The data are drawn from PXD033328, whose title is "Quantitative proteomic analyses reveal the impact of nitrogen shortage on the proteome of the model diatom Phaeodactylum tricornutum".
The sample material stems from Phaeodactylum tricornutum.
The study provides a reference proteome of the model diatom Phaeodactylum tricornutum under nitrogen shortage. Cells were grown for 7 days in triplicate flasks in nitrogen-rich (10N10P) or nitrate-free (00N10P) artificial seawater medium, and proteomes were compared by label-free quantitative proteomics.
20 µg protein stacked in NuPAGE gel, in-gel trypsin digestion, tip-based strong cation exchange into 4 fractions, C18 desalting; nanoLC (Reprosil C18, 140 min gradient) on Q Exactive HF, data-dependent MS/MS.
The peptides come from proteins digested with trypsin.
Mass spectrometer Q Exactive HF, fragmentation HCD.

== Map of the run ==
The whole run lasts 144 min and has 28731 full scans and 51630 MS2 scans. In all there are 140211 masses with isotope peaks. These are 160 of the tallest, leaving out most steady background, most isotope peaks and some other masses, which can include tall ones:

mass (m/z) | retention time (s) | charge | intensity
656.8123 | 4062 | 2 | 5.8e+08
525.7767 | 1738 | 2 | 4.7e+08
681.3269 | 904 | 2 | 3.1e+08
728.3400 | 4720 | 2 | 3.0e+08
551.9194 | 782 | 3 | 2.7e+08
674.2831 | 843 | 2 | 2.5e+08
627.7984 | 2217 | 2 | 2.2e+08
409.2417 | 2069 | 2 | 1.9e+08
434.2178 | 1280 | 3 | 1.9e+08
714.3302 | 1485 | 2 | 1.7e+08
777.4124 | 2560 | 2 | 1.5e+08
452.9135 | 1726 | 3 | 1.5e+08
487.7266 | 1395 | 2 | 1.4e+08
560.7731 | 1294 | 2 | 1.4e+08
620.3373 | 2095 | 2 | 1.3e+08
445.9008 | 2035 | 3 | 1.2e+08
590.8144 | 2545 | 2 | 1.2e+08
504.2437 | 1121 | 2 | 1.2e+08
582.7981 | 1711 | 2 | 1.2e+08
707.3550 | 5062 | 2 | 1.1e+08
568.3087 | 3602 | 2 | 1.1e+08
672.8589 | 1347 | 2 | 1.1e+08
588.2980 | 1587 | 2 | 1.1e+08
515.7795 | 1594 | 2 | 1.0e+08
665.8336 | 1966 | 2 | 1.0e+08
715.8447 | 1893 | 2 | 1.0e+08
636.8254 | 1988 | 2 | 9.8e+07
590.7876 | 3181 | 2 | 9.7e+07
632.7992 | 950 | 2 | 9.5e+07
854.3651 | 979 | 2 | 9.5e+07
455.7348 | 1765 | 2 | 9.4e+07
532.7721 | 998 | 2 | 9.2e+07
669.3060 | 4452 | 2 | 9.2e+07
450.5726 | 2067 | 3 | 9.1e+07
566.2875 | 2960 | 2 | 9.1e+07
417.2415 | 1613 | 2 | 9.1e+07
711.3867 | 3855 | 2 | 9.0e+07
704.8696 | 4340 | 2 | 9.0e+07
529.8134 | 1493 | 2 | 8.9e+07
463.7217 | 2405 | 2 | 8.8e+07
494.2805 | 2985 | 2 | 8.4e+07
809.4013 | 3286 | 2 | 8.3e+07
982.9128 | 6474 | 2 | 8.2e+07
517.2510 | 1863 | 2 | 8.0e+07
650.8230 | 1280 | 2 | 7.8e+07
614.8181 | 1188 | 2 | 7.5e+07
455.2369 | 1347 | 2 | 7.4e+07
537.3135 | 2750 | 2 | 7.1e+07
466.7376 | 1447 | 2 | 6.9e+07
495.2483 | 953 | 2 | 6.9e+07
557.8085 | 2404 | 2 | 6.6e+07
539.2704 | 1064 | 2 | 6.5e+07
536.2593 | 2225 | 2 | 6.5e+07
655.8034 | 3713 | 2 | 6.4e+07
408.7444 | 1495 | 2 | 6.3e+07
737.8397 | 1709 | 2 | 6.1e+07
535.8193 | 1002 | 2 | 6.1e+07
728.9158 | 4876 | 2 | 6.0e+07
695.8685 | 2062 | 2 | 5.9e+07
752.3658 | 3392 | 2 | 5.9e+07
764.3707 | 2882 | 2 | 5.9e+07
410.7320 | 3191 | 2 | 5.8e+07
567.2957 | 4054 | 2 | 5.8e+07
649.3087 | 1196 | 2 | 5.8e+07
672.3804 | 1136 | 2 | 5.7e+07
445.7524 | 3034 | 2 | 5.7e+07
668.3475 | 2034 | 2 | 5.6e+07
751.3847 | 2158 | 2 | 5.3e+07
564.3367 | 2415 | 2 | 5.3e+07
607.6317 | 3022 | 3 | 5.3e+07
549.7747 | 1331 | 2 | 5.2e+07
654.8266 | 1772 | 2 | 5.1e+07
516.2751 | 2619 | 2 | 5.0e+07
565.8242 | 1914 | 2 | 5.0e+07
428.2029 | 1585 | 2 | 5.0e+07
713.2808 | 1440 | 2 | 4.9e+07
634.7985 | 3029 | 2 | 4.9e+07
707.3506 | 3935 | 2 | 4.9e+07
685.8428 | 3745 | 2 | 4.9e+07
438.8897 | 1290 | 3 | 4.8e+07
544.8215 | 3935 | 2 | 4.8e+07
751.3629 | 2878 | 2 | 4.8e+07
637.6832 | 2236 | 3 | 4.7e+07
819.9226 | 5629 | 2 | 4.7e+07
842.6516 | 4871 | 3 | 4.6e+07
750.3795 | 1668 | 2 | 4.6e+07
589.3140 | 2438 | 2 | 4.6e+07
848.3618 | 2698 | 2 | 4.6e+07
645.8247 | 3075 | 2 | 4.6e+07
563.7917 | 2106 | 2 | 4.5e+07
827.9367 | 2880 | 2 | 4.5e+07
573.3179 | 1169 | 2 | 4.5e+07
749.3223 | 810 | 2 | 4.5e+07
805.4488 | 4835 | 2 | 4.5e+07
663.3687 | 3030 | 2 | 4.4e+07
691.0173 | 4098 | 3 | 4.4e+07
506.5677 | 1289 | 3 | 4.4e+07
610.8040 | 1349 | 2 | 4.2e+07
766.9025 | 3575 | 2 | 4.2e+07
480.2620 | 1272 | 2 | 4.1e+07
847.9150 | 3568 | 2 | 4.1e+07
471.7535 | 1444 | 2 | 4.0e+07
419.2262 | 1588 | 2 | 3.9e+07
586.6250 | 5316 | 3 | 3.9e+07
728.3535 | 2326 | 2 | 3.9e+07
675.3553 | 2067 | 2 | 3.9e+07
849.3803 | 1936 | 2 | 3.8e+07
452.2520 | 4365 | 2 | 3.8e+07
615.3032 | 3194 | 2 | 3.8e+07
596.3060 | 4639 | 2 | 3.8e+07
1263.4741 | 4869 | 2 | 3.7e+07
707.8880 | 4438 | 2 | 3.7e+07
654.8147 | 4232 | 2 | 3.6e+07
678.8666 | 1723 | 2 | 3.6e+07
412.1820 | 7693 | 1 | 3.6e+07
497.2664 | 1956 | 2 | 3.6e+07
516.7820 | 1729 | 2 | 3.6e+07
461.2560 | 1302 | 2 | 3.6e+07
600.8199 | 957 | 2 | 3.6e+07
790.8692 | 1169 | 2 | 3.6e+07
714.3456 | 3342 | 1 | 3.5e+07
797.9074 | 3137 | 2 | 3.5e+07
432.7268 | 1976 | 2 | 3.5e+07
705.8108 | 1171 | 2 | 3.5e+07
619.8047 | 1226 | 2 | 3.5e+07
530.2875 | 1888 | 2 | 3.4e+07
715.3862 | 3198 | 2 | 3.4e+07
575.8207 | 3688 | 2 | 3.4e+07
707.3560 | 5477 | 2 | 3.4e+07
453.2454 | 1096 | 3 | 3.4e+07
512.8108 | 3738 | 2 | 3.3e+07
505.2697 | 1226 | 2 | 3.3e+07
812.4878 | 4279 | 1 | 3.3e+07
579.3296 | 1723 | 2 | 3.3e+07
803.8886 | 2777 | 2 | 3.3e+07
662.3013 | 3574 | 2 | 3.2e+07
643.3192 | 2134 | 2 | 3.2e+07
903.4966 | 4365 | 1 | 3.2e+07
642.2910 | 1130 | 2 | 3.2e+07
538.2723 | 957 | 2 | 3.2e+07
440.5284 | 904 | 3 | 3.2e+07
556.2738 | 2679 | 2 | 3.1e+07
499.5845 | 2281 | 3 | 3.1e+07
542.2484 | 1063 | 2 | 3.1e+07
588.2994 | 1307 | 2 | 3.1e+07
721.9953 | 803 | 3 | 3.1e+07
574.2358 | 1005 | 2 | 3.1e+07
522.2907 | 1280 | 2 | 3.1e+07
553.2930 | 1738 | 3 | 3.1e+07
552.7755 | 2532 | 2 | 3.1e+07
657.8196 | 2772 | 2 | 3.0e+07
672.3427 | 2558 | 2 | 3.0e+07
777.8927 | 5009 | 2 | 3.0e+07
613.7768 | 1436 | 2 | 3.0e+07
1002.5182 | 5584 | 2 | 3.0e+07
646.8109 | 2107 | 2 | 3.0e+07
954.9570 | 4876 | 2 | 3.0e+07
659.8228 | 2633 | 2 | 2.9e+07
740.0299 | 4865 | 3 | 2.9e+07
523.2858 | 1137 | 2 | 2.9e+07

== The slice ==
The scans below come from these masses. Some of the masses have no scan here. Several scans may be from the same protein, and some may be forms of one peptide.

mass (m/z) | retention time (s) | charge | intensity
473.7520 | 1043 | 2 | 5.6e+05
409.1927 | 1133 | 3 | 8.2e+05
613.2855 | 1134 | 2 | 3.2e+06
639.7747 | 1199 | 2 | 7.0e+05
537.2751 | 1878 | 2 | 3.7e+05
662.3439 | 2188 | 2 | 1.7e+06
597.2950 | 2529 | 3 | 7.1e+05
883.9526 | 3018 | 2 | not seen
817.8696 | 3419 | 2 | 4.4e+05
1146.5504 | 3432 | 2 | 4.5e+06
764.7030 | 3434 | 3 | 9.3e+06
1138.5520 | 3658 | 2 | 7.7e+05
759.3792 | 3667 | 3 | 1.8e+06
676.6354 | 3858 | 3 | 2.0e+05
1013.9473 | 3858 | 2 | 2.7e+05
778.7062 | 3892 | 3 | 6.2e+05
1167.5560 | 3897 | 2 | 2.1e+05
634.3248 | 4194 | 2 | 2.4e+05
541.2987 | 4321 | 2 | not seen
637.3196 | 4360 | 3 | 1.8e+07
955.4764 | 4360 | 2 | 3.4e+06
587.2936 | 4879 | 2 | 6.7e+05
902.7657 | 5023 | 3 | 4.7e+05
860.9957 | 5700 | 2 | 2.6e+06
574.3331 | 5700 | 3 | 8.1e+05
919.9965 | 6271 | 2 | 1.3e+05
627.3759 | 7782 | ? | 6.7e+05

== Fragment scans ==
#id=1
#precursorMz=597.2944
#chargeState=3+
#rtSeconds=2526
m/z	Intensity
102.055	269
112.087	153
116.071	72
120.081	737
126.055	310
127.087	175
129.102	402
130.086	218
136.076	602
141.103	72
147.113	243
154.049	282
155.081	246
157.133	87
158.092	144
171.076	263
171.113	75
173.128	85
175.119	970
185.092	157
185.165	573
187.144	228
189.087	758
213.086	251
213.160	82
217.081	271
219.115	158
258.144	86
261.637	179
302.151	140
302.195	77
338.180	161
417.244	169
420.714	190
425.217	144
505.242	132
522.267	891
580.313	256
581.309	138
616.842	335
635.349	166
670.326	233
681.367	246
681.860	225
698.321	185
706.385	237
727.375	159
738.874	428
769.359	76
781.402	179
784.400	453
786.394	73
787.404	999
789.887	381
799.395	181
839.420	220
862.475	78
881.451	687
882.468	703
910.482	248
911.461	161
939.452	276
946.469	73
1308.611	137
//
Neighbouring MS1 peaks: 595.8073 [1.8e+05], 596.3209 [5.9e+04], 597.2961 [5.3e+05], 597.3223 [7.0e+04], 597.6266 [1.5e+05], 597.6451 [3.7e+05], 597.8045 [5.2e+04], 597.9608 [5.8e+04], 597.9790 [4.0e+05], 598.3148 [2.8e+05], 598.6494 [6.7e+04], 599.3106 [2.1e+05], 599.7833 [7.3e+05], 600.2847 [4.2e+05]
Peptide: SEPDEVRDGVALPSYR, confident, 99%
From: Phospho-2-dehydro-3-deoxyheptonate aldolase (AroA, B7FRJ9)
Fragment assignments: imm E = 102.055, imm R-NH3 = 112.087, imm Y = 136.076, y1-NH3 = 158.092, y1 = 175.119, a2 = 189.087, b2 = 217.081, y4^2 = 261.637, y2 = 338.180, y3 = 425.217, y4-NH3 = 505.242, y4 = 522.267, y11^2 = 616.842, y5 = 635.349, y12^2 = 681.367, y6 = 706.385, y13^2 = 738.874, y14^2 = 787.404, y8 = 862.475

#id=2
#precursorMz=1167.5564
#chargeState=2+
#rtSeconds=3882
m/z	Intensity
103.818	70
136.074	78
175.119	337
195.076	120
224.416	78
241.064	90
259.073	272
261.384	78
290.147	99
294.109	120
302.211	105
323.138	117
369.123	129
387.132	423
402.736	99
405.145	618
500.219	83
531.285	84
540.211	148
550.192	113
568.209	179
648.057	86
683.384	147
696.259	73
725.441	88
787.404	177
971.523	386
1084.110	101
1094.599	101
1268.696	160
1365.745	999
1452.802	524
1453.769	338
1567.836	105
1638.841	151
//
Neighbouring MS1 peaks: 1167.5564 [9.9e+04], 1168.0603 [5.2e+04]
Peptide: [+42.0106]-M[+15.9949]SQYQADSPPSLALQQQIDR, probable, 90%
From: Photosystem I reaction center subunit III (psaF, A0A6B9XQR9)
Fragment assignments: imm Y = 136.074, y1 = 175.119, b2-H2O = 259.073, y2 = 290.147, b3-H2O = 387.132, b3 = 405.145, y4 = 531.285, a4 = 540.211, b4-H2O = 550.192, b4 = 568.209, y12^2 = 683.384, b5 = 696.259, y6 = 787.404, y8 = 971.523, y11 = 1268.696, y12 = 1365.745, y13 = 1452.802, y14 = 1567.836, y15 = 1638.841

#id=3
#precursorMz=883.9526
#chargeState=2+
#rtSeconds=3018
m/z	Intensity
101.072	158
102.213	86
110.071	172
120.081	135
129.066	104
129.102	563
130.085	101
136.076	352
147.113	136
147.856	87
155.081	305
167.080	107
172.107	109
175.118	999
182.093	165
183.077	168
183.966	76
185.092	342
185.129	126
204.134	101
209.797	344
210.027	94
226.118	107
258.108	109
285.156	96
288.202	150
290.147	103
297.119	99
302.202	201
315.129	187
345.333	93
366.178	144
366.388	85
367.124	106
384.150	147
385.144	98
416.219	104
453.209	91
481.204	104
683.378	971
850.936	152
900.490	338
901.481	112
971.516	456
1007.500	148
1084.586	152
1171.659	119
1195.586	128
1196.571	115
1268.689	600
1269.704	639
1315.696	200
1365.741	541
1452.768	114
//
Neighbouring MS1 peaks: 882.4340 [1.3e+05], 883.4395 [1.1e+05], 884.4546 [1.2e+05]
Compared with scan 2, this peptide measures about 567.21 Da lighter. Shared peaks include that scan's y1, y2, y8, y11, y12 and y12^2.
Peptide: QADSPPSLALQQQIDR, confident, 99%
From: Photosystem I reaction center subunit III (psaF, A0A6B9XQR9)
Fragment assignments: a1 = 101.072, SP-H2O internal = 167.080, a2 = 172.107, y1 = 175.118, b2-H2O = 182.093, b2-NH3 = 183.077, SP internal = 185.092, LA internal = 185.129, y2 = 290.147, b3-H2O = 297.119, b3 = 315.129, b4-H2O = 384.150, b5-H2O = 481.204, y12^2 = 683.378, y7 = 900.490, y8 = 971.516, y10 = 1171.659, y11 = 1268.689, y12 = 1365.741, y13 = 1452.768

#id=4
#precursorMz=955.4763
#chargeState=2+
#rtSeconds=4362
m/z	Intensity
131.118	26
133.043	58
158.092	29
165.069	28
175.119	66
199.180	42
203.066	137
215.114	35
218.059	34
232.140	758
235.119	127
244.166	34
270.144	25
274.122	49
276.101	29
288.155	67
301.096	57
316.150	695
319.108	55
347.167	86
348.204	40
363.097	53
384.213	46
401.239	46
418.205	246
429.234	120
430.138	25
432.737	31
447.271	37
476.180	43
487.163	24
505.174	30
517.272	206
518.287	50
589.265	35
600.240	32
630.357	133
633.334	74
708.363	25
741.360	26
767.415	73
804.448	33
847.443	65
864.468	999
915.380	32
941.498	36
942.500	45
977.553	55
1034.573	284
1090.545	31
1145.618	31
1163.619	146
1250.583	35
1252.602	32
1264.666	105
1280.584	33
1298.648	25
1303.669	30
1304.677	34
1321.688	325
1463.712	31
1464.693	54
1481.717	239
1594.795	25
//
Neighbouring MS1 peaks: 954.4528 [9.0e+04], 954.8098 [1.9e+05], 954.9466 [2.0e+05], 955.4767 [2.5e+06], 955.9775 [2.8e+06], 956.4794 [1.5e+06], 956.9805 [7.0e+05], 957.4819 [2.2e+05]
Peptide: SDLLC[+57.0215]GTEGLPHLVADGR, confident, 99%
From: Photosystem I reaction center subunit III (psaF, A0A6B9XQR9)
Fragment assignments: imm C(cam) = 133.043, y1-NH3 = 158.092, y1 = 175.119, b2 = 203.066, y2-NH3 = 215.114, C[+57.0215]G internal = 218.059, y2 = 232.140, PH internal = 235.119, LC[+57.0215] internal = 274.122, a3 = 288.155, C[+57.0215]GT-H2O internal = 301.096, b3 = 316.150, C[+57.0215]GT internal = 319.108, y3 = 347.167, LPH internal = 348.204, a4 = 401.239, y4 = 418.205, b4 = 429.234, PHLV internal = 447.271, y5 = 517.272, b5 = 589.265, y6 = 630.357, PHLVAD internal = 633.334, y14^2 = 741.360, y7 = 767.415, y8-NH3 = 847.443, y8 = 864.468, b9-H2O = 915.380, y9 = 977.553, y10 = 1034.573, y11 = 1163.619, a12 = 1252.602, y12 = 1264.666, b12 = 1280.584, y13-H2O = 1303.669, y13-H2O M+1 = 1304.677, y13 = 1321.688, y14-H2O = 1463.712, y14-NH3 = 1464.693, y14 = 1481.717, y15 = 1594.795

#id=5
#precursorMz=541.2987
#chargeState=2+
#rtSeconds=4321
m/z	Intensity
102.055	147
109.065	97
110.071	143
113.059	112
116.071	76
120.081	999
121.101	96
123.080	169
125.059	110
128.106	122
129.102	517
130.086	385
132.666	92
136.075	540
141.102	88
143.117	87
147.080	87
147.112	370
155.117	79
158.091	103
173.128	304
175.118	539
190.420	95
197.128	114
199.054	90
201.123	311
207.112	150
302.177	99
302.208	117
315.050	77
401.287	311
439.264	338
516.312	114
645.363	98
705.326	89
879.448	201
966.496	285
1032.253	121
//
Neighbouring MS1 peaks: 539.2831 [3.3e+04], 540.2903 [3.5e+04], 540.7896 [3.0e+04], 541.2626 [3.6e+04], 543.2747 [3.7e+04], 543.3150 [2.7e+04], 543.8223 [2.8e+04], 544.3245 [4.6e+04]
Peptide: ISSFEDILR with an M+2 precursor, probable, 90%
From: Fe2OG dioxygenase domain-containing protein (PHATRDRAFT_49409, B7GAH8)
Fragment assignments: imm E = 102.055, imm F = 120.081, y1-NH3 = 158.091, a2 = 173.128, y1 = 175.118, b2 = 201.123, y3 = 401.287, y4 = 516.312, y5 = 645.363, y7 = 879.448, y8 = 966.496

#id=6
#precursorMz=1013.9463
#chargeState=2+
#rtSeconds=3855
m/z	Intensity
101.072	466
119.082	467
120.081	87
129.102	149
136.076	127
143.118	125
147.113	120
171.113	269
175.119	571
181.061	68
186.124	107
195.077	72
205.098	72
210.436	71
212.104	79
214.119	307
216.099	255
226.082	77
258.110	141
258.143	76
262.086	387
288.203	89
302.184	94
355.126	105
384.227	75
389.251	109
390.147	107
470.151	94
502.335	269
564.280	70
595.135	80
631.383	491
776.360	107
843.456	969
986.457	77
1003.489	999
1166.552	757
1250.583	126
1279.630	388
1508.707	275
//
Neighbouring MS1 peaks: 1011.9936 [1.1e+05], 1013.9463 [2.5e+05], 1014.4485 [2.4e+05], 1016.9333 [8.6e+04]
Peptide: TC[+57.0215]QENDLYC[+57.0215]PDELTLR, confident, 99%
From: NADH:ubiquinone oxidoreductase intermediate-associated protein 30 domain-containing protein (PTTT1_LOCUS33728, A0A8J9SD32)
Fragment assignments: imm Q = 101.072, imm Y = 136.076, y1 = 175.119, QE internal = 258.110, b2 = 262.086, y2 = 288.203, y3 = 389.251, b3 = 390.147, y4 = 502.335, y5 = 631.383, y7 = 843.456, y8-NH3 = 986.457, y8 = 1003.489, y9 = 1166.552, y10 = 1279.630, y12 = 1508.707

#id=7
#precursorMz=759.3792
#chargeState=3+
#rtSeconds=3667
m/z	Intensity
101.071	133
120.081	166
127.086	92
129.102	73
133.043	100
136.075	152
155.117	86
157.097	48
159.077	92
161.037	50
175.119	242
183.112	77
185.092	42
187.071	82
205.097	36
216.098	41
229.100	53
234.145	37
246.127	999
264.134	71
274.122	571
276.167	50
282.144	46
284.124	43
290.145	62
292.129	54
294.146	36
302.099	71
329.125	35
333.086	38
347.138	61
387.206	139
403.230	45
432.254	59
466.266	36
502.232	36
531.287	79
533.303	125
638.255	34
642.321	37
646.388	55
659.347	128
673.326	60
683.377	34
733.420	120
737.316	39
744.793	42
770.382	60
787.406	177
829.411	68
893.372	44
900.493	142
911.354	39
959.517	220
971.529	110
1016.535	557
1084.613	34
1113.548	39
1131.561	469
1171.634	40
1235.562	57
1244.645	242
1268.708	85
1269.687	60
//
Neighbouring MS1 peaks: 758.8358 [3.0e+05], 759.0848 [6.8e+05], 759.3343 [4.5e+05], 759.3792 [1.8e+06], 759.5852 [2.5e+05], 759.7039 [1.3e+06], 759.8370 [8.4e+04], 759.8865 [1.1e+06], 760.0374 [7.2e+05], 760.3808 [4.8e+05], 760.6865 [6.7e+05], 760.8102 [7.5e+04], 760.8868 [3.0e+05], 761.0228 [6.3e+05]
Compared with scan 3, this peptide measures about 509.23 Da heavier. Recurring here: that scan's y1, y2, y7, y8, y10 and y12^2.
Peptide: MSQYQADSPPSLALQQQIDR, probable, 90%
From: Photosystem I reaction center subunit III (psaF, A0A6B9XQR9)
Fragment assignments: imm Q = 101.071, imm Y = 136.075, y1 = 175.119, SPP-H2O internal = 264.134, SPP internal = 282.144, y2 = 290.145, b3-H2O = 329.125, b3 = 347.138, y3 = 403.230, PPSLA internal = 466.266, y4 = 531.287, b5 = 638.255, y5-NH3 = 642.321, y5 = 659.347, y12^2 = 683.377, y6-NH3 = 770.382, y6 = 787.406, y7 = 900.493, b8 = 911.354, y8 = 971.529, y9 = 1084.613, y10 = 1171.634

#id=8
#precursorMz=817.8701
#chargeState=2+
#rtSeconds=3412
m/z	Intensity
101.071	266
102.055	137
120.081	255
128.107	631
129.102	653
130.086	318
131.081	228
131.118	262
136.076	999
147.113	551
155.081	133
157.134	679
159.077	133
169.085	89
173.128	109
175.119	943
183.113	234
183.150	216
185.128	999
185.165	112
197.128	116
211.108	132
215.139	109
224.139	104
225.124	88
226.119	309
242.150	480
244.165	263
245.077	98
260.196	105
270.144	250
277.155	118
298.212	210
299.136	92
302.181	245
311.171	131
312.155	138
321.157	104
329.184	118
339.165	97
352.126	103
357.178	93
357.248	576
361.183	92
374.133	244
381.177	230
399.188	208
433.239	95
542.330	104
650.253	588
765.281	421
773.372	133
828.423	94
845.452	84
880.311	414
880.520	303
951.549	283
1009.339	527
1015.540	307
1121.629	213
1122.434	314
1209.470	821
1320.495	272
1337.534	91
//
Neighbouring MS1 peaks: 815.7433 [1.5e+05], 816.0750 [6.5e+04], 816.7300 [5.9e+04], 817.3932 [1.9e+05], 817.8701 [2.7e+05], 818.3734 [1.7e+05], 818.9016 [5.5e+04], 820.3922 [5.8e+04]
Peptide: ALLQSLEDDC[+57.0215]EADR, confident, 99%
From: Uncharacterized protein (PTTT1_LOCUS23650, A0A8J9X6X6)
Fragment assignments: imm Q = 101.071, imm E = 102.055, a2 = 157.134, y1 = 175.119, b2 = 185.128, b3 = 298.212, LQS-H2O internal = 311.171, LQS internal = 329.184, y3 = 361.183, y5 = 650.253, y6 = 765.281, y7 = 880.311, y9 = 1122.434, y10 = 1209.470, y11-NH3 = 1320.495, y11 = 1337.534

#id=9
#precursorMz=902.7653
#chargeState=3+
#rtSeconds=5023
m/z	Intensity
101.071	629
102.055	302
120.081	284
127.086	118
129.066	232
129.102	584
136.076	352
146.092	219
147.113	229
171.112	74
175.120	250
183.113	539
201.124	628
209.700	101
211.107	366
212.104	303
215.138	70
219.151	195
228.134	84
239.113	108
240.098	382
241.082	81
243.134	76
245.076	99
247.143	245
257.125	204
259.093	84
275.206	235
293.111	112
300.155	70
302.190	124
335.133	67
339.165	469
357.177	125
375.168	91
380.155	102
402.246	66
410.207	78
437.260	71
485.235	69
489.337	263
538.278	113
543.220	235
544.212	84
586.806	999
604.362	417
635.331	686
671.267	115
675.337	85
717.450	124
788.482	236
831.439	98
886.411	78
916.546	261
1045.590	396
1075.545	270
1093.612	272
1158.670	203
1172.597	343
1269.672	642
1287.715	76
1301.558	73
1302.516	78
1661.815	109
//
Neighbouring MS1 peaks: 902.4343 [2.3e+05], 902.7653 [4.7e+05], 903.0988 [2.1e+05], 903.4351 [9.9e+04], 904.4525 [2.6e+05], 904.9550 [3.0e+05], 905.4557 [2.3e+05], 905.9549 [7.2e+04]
Peptide: EVQQGPNYEDEEELEQAIDTIKK with an M+1 precursor, probable, 95%
From: Phospho-2-dehydro-3-deoxyheptonate aldolase (AroA, B7FRJ9)
Fragment assignments: imm Q = 101.071, a1 = 102.055, y1-H2O = 129.102, imm Y = 136.076, y1 = 147.113, a2 = 201.124, b2-H2O = 211.107, y2 = 275.206, AID internal = 300.155, b3-H2O = 339.165, b3 = 357.177, PNY internal = 375.168, b4 = 485.235, y4 = 489.337, y5 = 604.362, y6 = 717.450, y7 = 788.482, y8 = 916.546, y9 = 1045.590, y10 = 1158.670, y11 = 1287.715

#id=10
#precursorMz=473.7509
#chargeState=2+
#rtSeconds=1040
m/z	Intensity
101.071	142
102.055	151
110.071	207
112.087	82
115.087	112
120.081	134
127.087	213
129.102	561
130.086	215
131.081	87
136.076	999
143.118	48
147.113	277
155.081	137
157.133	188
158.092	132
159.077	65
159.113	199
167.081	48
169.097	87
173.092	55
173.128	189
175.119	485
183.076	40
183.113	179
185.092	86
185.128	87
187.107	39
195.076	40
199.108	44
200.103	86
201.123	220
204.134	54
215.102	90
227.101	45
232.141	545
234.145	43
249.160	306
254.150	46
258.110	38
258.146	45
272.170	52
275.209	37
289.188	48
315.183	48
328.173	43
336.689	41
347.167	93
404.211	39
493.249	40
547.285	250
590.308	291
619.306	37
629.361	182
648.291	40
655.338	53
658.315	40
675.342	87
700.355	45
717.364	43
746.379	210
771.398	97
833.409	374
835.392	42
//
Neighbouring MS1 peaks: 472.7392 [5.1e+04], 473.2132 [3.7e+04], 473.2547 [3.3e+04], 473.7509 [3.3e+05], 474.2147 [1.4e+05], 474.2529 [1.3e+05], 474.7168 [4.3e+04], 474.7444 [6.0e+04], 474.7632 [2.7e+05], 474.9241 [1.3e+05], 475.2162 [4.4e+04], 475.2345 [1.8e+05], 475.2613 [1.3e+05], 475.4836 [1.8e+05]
Peptide: ISAQSIDGR, confident, 99%
From: Fe2OG dioxygenase domain-containing protein (PHATRDRAFT_49409, B7GAH8)
Fragment assignments: imm Q = 101.071, imm R-NH3 = 112.087, y1-NH3 = 158.092, a2 = 173.128, y1 = 175.119, b2-H2O = 183.113, b2 = 201.123, y2 = 232.141, b3-H2O = 254.150, y3 = 347.167, y5 = 547.285, y6-NH3 = 658.315, y6 = 675.342, y7 = 746.379, y8 = 833.409

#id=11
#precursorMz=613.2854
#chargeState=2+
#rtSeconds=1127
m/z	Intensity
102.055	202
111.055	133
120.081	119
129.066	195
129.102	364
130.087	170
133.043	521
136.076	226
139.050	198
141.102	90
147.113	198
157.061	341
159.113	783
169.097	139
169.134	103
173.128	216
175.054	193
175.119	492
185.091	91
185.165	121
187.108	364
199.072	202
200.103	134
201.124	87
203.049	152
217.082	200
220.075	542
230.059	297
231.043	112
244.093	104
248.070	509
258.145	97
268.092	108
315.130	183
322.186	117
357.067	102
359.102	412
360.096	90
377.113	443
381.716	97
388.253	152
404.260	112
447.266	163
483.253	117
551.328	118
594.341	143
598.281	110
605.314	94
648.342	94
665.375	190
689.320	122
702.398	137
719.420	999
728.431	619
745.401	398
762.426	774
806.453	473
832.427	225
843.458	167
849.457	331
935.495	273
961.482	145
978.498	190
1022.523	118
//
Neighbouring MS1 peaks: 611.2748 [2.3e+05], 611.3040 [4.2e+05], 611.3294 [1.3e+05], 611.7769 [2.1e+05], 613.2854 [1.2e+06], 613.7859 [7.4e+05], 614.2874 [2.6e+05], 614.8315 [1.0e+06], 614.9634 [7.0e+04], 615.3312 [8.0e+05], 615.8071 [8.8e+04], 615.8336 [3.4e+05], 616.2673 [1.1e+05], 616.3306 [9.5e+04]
Peptide: C[+57.0215]SESPAFTK[+43.0058]R, probable, 85%
From: Photosystem I reaction center subunit III (psaF, A0A6B9XQR9)
Fragment assignments: imm E = 102.055, imm F = 120.081, a1 = 133.043, y1 = 175.119, a2 = 220.075, b2-H2O = 230.059, b2 = 248.070, b3-H2O = 359.102, b3 = 377.113, y6^2 = 381.716, y3 = 447.266, y4 = 594.341, y5-NH3 = 648.342, y5 = 665.375, y6-NH3 = 745.401, y6 = 762.426, y7-NH3 = 832.427, y7 = 849.457, y8-NH3 = 961.482, y8 = 978.498

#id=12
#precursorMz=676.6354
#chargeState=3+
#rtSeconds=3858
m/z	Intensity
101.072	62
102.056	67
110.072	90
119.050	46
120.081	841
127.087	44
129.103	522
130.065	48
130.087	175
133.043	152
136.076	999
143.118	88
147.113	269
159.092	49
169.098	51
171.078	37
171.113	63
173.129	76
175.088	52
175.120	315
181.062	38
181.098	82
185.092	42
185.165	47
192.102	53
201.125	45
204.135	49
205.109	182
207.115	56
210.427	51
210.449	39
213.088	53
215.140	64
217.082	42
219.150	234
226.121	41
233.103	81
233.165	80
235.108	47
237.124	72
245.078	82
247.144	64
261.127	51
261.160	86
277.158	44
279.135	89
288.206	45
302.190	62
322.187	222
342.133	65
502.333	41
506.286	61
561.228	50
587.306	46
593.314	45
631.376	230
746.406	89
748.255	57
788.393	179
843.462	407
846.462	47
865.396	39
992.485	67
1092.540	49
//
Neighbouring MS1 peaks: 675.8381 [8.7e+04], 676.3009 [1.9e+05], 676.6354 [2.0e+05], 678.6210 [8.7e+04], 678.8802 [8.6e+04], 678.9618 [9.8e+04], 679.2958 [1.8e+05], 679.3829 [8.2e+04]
Peptide: TC[+57.0215]QENDLYC[+57.0215]PDELTLR with an M+1 precursor, probable, 90%
From: NADH:ubiquinone oxidoreductase intermediate-associated protein 30 domain-containing protein (PTTT1_LOCUS33728, A0A8J9SD32)
Fragment assignments: imm Q = 101.072, imm E = 102.056, imm C(cam) = 133.043, imm Y = 136.076, y1 = 175.120, y2 = 288.206, PDE internal = 342.133, y4 = 502.333, y5 = 631.376, y6 = 746.406, b6 = 748.255, y7 = 843.462

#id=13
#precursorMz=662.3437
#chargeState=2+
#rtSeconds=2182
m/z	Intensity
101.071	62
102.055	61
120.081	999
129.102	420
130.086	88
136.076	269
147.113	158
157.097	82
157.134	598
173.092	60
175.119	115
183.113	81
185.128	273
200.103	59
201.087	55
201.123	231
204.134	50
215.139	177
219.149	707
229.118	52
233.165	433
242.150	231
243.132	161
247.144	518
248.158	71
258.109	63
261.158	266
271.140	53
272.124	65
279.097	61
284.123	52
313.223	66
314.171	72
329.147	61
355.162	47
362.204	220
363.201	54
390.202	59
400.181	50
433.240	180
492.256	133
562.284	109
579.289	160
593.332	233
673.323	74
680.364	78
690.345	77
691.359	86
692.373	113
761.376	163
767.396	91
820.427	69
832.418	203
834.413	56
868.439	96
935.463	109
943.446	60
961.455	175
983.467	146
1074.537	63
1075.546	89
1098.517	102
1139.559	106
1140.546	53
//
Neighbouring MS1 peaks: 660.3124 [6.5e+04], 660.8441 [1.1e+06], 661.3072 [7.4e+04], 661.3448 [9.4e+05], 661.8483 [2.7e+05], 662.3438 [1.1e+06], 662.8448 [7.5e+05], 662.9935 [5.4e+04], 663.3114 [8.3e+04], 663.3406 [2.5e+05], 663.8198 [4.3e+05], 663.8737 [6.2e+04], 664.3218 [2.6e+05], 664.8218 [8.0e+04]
Peptide: AIGVDTSSPTFTK, confident, 99%
From: Phospho-2-dehydro-3-deoxyheptonate aldolase (AroA, B7FRJ9)
Fragment assignments: imm F = 120.081, y1-H2O = 129.102, y1-NH3 = 130.086, y1 = 147.113, a2 = 157.134, b2 = 185.128, b3 = 242.150, y2 = 248.158, GVD internal = 272.124, y5 = 593.332, y6 = 680.364, y7 = 767.396, y8 = 868.439, y9 = 983.467, y11 = 1139.559

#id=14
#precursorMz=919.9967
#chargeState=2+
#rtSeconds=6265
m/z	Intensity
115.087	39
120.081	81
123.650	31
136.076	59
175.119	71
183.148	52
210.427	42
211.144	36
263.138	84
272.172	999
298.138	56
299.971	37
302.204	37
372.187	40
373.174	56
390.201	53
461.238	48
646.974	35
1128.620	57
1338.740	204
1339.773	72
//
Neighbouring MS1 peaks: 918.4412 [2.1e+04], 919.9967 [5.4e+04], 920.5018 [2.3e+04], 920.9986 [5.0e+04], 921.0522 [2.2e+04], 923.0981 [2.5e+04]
Peptide: DSLGQPISLEVLSLDPR, probable, 90%
From: Fe2OG dioxygenase domain-containing protein (PHATRDRAFT_49409, B7GAH8)
Fragment assignments: y1 = 175.119, PI-CO internal = 183.148, PI internal = 211.144, y2 = 272.172, b3-H2O = 298.138, b4 = 373.174, y10 = 1128.620, y12 = 1338.740

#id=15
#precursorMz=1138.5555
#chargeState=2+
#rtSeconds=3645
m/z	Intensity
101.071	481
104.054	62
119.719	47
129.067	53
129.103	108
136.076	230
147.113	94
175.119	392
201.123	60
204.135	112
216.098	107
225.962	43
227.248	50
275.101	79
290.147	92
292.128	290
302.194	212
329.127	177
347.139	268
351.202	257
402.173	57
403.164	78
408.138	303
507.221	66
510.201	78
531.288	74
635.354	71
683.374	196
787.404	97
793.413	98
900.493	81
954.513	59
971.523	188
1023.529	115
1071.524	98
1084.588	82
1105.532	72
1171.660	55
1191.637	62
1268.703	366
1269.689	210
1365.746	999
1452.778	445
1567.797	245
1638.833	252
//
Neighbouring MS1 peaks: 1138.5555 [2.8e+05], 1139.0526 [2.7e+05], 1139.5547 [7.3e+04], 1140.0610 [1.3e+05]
Same neutral mass as scan 7, at another charge and at about the same time. Recurring here: that scan's y1, y2, y4, y6, y7, y8, y10 and y12^2.
Peptide: MSQYQADSPPSLALQQQIDR, confident, 99%
From: Photosystem I reaction center subunit III (psaF, A0A6B9XQR9)
Fragment assignments: imm Q = 101.071, imm M = 104.054, imm Y = 136.076, y1 = 175.119, SL internal = 201.123, SQ internal = 216.098, y2 = 290.147, QY internal = 292.128, b3-H2O = 329.127, b3 = 347.139, SQYQ internal = 507.221, b4 = 510.201, y4 = 531.288, y12^2 = 683.374, y6 = 787.404, y7 = 900.493, y8-NH3 = 954.513, y8 = 971.523, y10 = 1171.660, y11 = 1268.703, y12 = 1365.746, y13 = 1452.778, y14 = 1567.797, y15 = 1638.833

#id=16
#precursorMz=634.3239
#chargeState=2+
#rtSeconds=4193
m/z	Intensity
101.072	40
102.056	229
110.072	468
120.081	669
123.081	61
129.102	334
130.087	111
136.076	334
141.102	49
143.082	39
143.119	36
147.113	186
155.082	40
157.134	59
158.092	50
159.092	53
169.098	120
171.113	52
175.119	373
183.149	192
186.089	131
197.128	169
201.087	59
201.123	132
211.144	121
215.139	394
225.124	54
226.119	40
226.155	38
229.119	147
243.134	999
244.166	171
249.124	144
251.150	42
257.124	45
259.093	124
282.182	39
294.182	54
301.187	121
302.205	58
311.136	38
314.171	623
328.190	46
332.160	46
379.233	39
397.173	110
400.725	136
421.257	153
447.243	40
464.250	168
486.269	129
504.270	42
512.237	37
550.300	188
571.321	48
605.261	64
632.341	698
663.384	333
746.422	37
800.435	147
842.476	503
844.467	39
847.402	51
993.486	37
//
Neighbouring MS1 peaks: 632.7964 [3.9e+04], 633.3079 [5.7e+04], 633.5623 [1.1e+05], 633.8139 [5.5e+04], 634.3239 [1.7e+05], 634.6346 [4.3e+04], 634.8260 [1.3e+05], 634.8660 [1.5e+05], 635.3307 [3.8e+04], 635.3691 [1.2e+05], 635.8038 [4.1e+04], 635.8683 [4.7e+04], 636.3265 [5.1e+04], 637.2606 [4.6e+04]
Peptide: [-17.0265]-QLDGAHLEFVR, confident, 99%
From: Phospho-2-dehydro-3-deoxyheptonate aldolase (AroA, B7FRJ9)
Fragment assignments: imm Q = 101.072, imm E = 102.056, imm H = 110.072, imm F = 120.081, y1-NH3 = 158.092, y1 = 175.119, a2 = 197.128, b2 = 225.124, b4 = 397.173, y6^2 = 400.725, y3 = 421.257, y4 = 550.300, y5 = 663.384, y6 = 800.435, b8 = 847.402
Apparently also in the isolation window: LEALPLPAYGPK, 2+, precursor 634.86. Ions: y1 = 147.113, b2 = 243.134, y2 = 244.166, y3 = 301.187, b3 = 314.171, y4 = 464.250, y6 = 632.341, y8 = 842.476

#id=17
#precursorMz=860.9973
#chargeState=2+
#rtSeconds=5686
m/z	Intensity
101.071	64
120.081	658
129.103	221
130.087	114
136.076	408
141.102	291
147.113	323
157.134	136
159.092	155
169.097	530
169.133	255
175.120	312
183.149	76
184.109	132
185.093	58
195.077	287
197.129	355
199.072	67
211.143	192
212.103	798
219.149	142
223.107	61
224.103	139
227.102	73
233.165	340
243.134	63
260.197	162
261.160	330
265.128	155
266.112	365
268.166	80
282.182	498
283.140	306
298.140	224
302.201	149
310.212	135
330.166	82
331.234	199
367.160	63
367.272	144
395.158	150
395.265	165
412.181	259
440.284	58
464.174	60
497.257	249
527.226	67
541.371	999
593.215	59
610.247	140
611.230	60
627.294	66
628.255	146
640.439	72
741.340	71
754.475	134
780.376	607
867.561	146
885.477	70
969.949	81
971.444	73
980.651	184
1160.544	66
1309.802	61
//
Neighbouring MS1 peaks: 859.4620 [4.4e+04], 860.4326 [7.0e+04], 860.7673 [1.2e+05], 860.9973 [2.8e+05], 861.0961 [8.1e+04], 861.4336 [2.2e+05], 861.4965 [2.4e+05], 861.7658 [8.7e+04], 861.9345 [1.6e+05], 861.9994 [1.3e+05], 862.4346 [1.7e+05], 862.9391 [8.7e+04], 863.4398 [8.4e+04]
Peptide: NPAESEIIINVPLAIK, confident, 99%
From: Photosystem I reaction center subunit III (psaF, A0A6B9XQR9)
Fragment assignments: y1-H2O = 129.103, y1-NH3 = 130.087, y1 = 147.113, a2 = 184.109, b2-NH3 = 195.077, b2 = 212.103, y2 = 260.197, b3-H2O = 265.128, b3-NH3 = 266.112, PLA internal = 282.182, b3 = 283.140, PAE internal = 298.140, VPL internal = 310.212, SEI internal = 330.166, y3 = 331.234, b4-NH3 = 395.158, PLAI internal = 395.265, b4 = 412.181, IINV internal = 440.284, y5 = 541.371, b6-H2O = 610.247, b6-NH3 = 611.230, PAESEI internal = 627.294, b6 = 628.255, y6 = 640.439, b7 = 741.340, y7 = 754.475, y8 = 867.561, y9 = 980.651, y12 = 1309.802

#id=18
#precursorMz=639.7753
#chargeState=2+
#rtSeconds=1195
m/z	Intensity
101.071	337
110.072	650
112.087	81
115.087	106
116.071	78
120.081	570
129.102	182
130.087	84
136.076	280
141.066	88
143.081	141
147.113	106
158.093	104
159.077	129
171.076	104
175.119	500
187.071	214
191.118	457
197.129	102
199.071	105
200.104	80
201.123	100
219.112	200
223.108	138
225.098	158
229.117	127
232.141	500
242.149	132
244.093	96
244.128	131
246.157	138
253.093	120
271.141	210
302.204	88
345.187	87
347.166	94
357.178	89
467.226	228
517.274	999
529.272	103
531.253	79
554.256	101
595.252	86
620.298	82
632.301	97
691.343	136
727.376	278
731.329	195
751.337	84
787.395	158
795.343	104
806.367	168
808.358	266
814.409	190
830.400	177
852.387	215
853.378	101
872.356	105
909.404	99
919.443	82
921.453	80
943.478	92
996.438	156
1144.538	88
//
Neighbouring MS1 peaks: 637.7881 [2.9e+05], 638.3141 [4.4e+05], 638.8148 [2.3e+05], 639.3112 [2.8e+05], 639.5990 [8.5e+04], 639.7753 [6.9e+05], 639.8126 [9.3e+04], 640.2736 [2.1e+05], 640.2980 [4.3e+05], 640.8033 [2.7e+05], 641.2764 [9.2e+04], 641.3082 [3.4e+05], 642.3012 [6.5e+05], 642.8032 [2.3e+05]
Peptide: AFSTGGYADM[+15.9949]SR, probable, 90%
From: Phospho-2-dehydro-3-deoxyheptonate aldolase (AroA, B7FRJ9)
Fragment assignments: imm R-NH3 = 112.087, imm F = 120.081, imm Y = 136.076, y1-NH3 = 158.093, y1 = 175.119, a2 = 191.118, b2 = 219.112, y3-CH4SO = 345.187, y5-CH4SO = 531.253, y5 = 595.252, y7-CH4SO = 751.337, y8-CH4SO = 808.358, y8 = 872.356, y9-CH4SO = 909.404, y10-CH4SO = 996.438

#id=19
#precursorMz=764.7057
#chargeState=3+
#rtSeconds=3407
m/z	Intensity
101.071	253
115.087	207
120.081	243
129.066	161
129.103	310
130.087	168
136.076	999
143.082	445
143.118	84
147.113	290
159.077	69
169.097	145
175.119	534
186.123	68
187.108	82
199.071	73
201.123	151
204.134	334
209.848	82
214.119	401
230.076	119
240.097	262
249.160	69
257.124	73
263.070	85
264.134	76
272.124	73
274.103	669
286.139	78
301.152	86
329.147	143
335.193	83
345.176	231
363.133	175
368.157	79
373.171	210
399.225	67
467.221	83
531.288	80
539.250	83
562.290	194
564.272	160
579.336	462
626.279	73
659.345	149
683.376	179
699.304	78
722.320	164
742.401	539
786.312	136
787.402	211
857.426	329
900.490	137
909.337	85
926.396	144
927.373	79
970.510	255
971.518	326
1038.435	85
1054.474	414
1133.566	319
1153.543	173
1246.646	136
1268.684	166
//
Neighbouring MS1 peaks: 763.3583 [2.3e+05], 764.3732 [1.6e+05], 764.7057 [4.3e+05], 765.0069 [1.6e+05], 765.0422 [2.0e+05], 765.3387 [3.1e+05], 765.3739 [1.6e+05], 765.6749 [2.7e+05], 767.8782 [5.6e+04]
Compared with scan 7, this peptide measures about 15.98 Da heavier. Recurring here: that scan's y1, y4, y5, y6, y7, y8 and y12^2.
Peptide: M[+15.9949]SQYQADSPPSLALQQQIDR, probable, 90%
From: Photosystem I reaction center subunit III (psaF, A0A6B9XQR9)
Fragment assignments: imm Q = 101.071, imm Y = 136.076, y1 = 175.119, ADS internal = 274.103, b3 = 363.133, y4 = 531.288, y5 = 659.345, y12^2 = 683.376, y6 = 787.402, y7 = 900.490, b8-H2O = 909.337, y8 = 971.518, y11 = 1268.684
Apparently also in the isolation window: QQQSGSTEQALYIDYPGLHR, 3+, precursor 764.37. Ions: b2 = 257.124, y5 = 579.336, y6 = 742.401, y7 = 857.426, y8 = 970.510, y9 = 1133.566

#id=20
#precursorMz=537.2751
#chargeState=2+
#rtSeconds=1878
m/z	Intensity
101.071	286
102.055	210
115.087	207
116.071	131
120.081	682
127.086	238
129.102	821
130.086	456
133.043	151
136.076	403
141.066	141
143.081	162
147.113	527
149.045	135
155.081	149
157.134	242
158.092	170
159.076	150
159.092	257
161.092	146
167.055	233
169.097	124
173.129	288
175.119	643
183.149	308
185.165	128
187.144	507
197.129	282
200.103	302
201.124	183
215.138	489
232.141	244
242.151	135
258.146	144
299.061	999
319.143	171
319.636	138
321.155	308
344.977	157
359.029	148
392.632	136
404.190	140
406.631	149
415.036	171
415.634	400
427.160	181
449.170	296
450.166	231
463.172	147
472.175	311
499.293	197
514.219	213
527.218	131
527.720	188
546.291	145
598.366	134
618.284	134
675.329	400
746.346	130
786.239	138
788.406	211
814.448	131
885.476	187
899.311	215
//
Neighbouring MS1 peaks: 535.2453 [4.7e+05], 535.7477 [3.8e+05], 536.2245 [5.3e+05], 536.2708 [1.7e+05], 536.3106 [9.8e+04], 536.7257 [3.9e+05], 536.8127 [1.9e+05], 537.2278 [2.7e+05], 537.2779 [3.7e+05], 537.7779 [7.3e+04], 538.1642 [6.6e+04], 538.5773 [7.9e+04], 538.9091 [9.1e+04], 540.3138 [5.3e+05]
Peptide: TSPLEIEER, probable, 90%
From: Maltose/galactoside acetyltransferase domain-containing protein (PTTT1_LOCUS39957, A0A8J9T2P7)
Fragment assignments: imm E = 102.055, y1-NH3 = 158.092, a2 = 161.092, y1 = 175.119, a3 = 258.146, y4 = 546.291, y5 = 675.329, y6 = 788.406, y7 = 885.476

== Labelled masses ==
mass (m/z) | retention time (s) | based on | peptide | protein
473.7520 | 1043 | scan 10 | ISAQSIDGR | Fe2OG dioxygenase domain-containing protein (B7GAH8)
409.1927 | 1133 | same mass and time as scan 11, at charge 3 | C[+57.0215]SESPAFTK[+43.0058]R | psaF
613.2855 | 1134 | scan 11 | C[+57.0215]SESPAFTK[+43.0058]R | psaF
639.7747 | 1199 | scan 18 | AFSTGGYADM[+15.9949]SR | AroA
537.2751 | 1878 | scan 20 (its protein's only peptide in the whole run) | TSPLEIEER | Maltose/galactoside acetyltransferase domain-containing protein (A0A8J9T2P7) (rests on one peptide)
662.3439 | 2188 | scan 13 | AIGVDTSSPTFTK | AroA
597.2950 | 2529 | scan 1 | SEPDEVRDGVALPSYR | AroA
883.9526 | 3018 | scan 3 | QADSPPSLALQQQIDR | psaF
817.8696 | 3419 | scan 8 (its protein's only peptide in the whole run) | ALLQSLEDDC[+57.0215]EADR | Uncharacterized protein (A0A8J9X6X6) (rests on one peptide)
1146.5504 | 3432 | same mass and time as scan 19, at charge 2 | M[+15.9949]SQYQADSPPSLALQQQIDR | psaF
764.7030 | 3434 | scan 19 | M[+15.9949]SQYQADSPPSLALQQQIDR | psaF
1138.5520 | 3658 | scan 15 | MSQYQADSPPSLALQQQIDR | psaF
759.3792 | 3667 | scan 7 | MSQYQADSPPSLALQQQIDR | psaF
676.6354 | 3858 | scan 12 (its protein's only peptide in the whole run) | TC[+57.0215]QENDLYC[+57.0215]PDELTLR with an M+1 precursor | NADH:ubiquinone oxidoreductase intermediate-associated protein 30 domain-containing protein (A0A8J9SD32) (rests on one peptide)
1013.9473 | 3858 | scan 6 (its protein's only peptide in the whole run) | TC[+57.0215]QENDLYC[+57.0215]PDELTLR | NADH:ubiquinone oxidoreductase intermediate-associated protein 30 domain-containing protein (A0A8J9SD32) (rests on one peptide)
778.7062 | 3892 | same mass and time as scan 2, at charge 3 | [+42.0106]-M[+15.9949]SQYQADSPPSLALQQQIDR | psaF
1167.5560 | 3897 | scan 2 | [+42.0106]-M[+15.9949]SQYQADSPPSLALQQQIDR | psaF
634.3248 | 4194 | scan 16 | [-17.0265]-QLDGAHLEFVR | AroA
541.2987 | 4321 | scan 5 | ISSFEDILR with an M+2 precursor | Fe2OG dioxygenase domain-containing protein (B7GAH8)
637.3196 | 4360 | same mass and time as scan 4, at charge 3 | SDLLC[+57.0215]GTEGLPHLVADGR | psaF
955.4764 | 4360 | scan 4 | SDLLC[+57.0215]GTEGLPHLVADGR | psaF
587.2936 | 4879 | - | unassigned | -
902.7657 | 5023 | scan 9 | EVQQGPNYEDEEELEQAIDTIKK with an M+1 precursor | AroA
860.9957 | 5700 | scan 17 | NPAESEIIINVPLAIK | psaF
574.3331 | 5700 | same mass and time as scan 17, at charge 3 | NPAESEIIINVPLAIK | psaF
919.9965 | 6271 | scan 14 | DSLGQPISLEVLSLDPR | Fe2OG dioxygenase domain-containing protein (B7GAH8)
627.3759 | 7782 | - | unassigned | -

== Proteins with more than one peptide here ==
- Scans 1, 9, 13, 16 and 18: 5 peptides of Phospho-2-dehydro-3-deoxyheptonate aldolase (AroA, B7FRJ9). These scans cover residues 60-82, 164-179, 216-227, 261-273 and 317-327 of its 500 residues.
- Scans 2, 3, 4, 7, 11, 15, 17 and 19: 5 peptides of Photosystem I reaction center subunit III (psaF, A0A6B9XQR9). These scans cover residues 32-41, 53-72, 83-100 and 137-152 of its 185 residues.
- Scans 5, 10 and 14: 3 peptides of Fe2OG dioxygenase domain-containing protein (PHATRDRAFT_49409, B7GAH8). These scans cover residues 71-79, 224-232 and 284-300 of its 606 residues.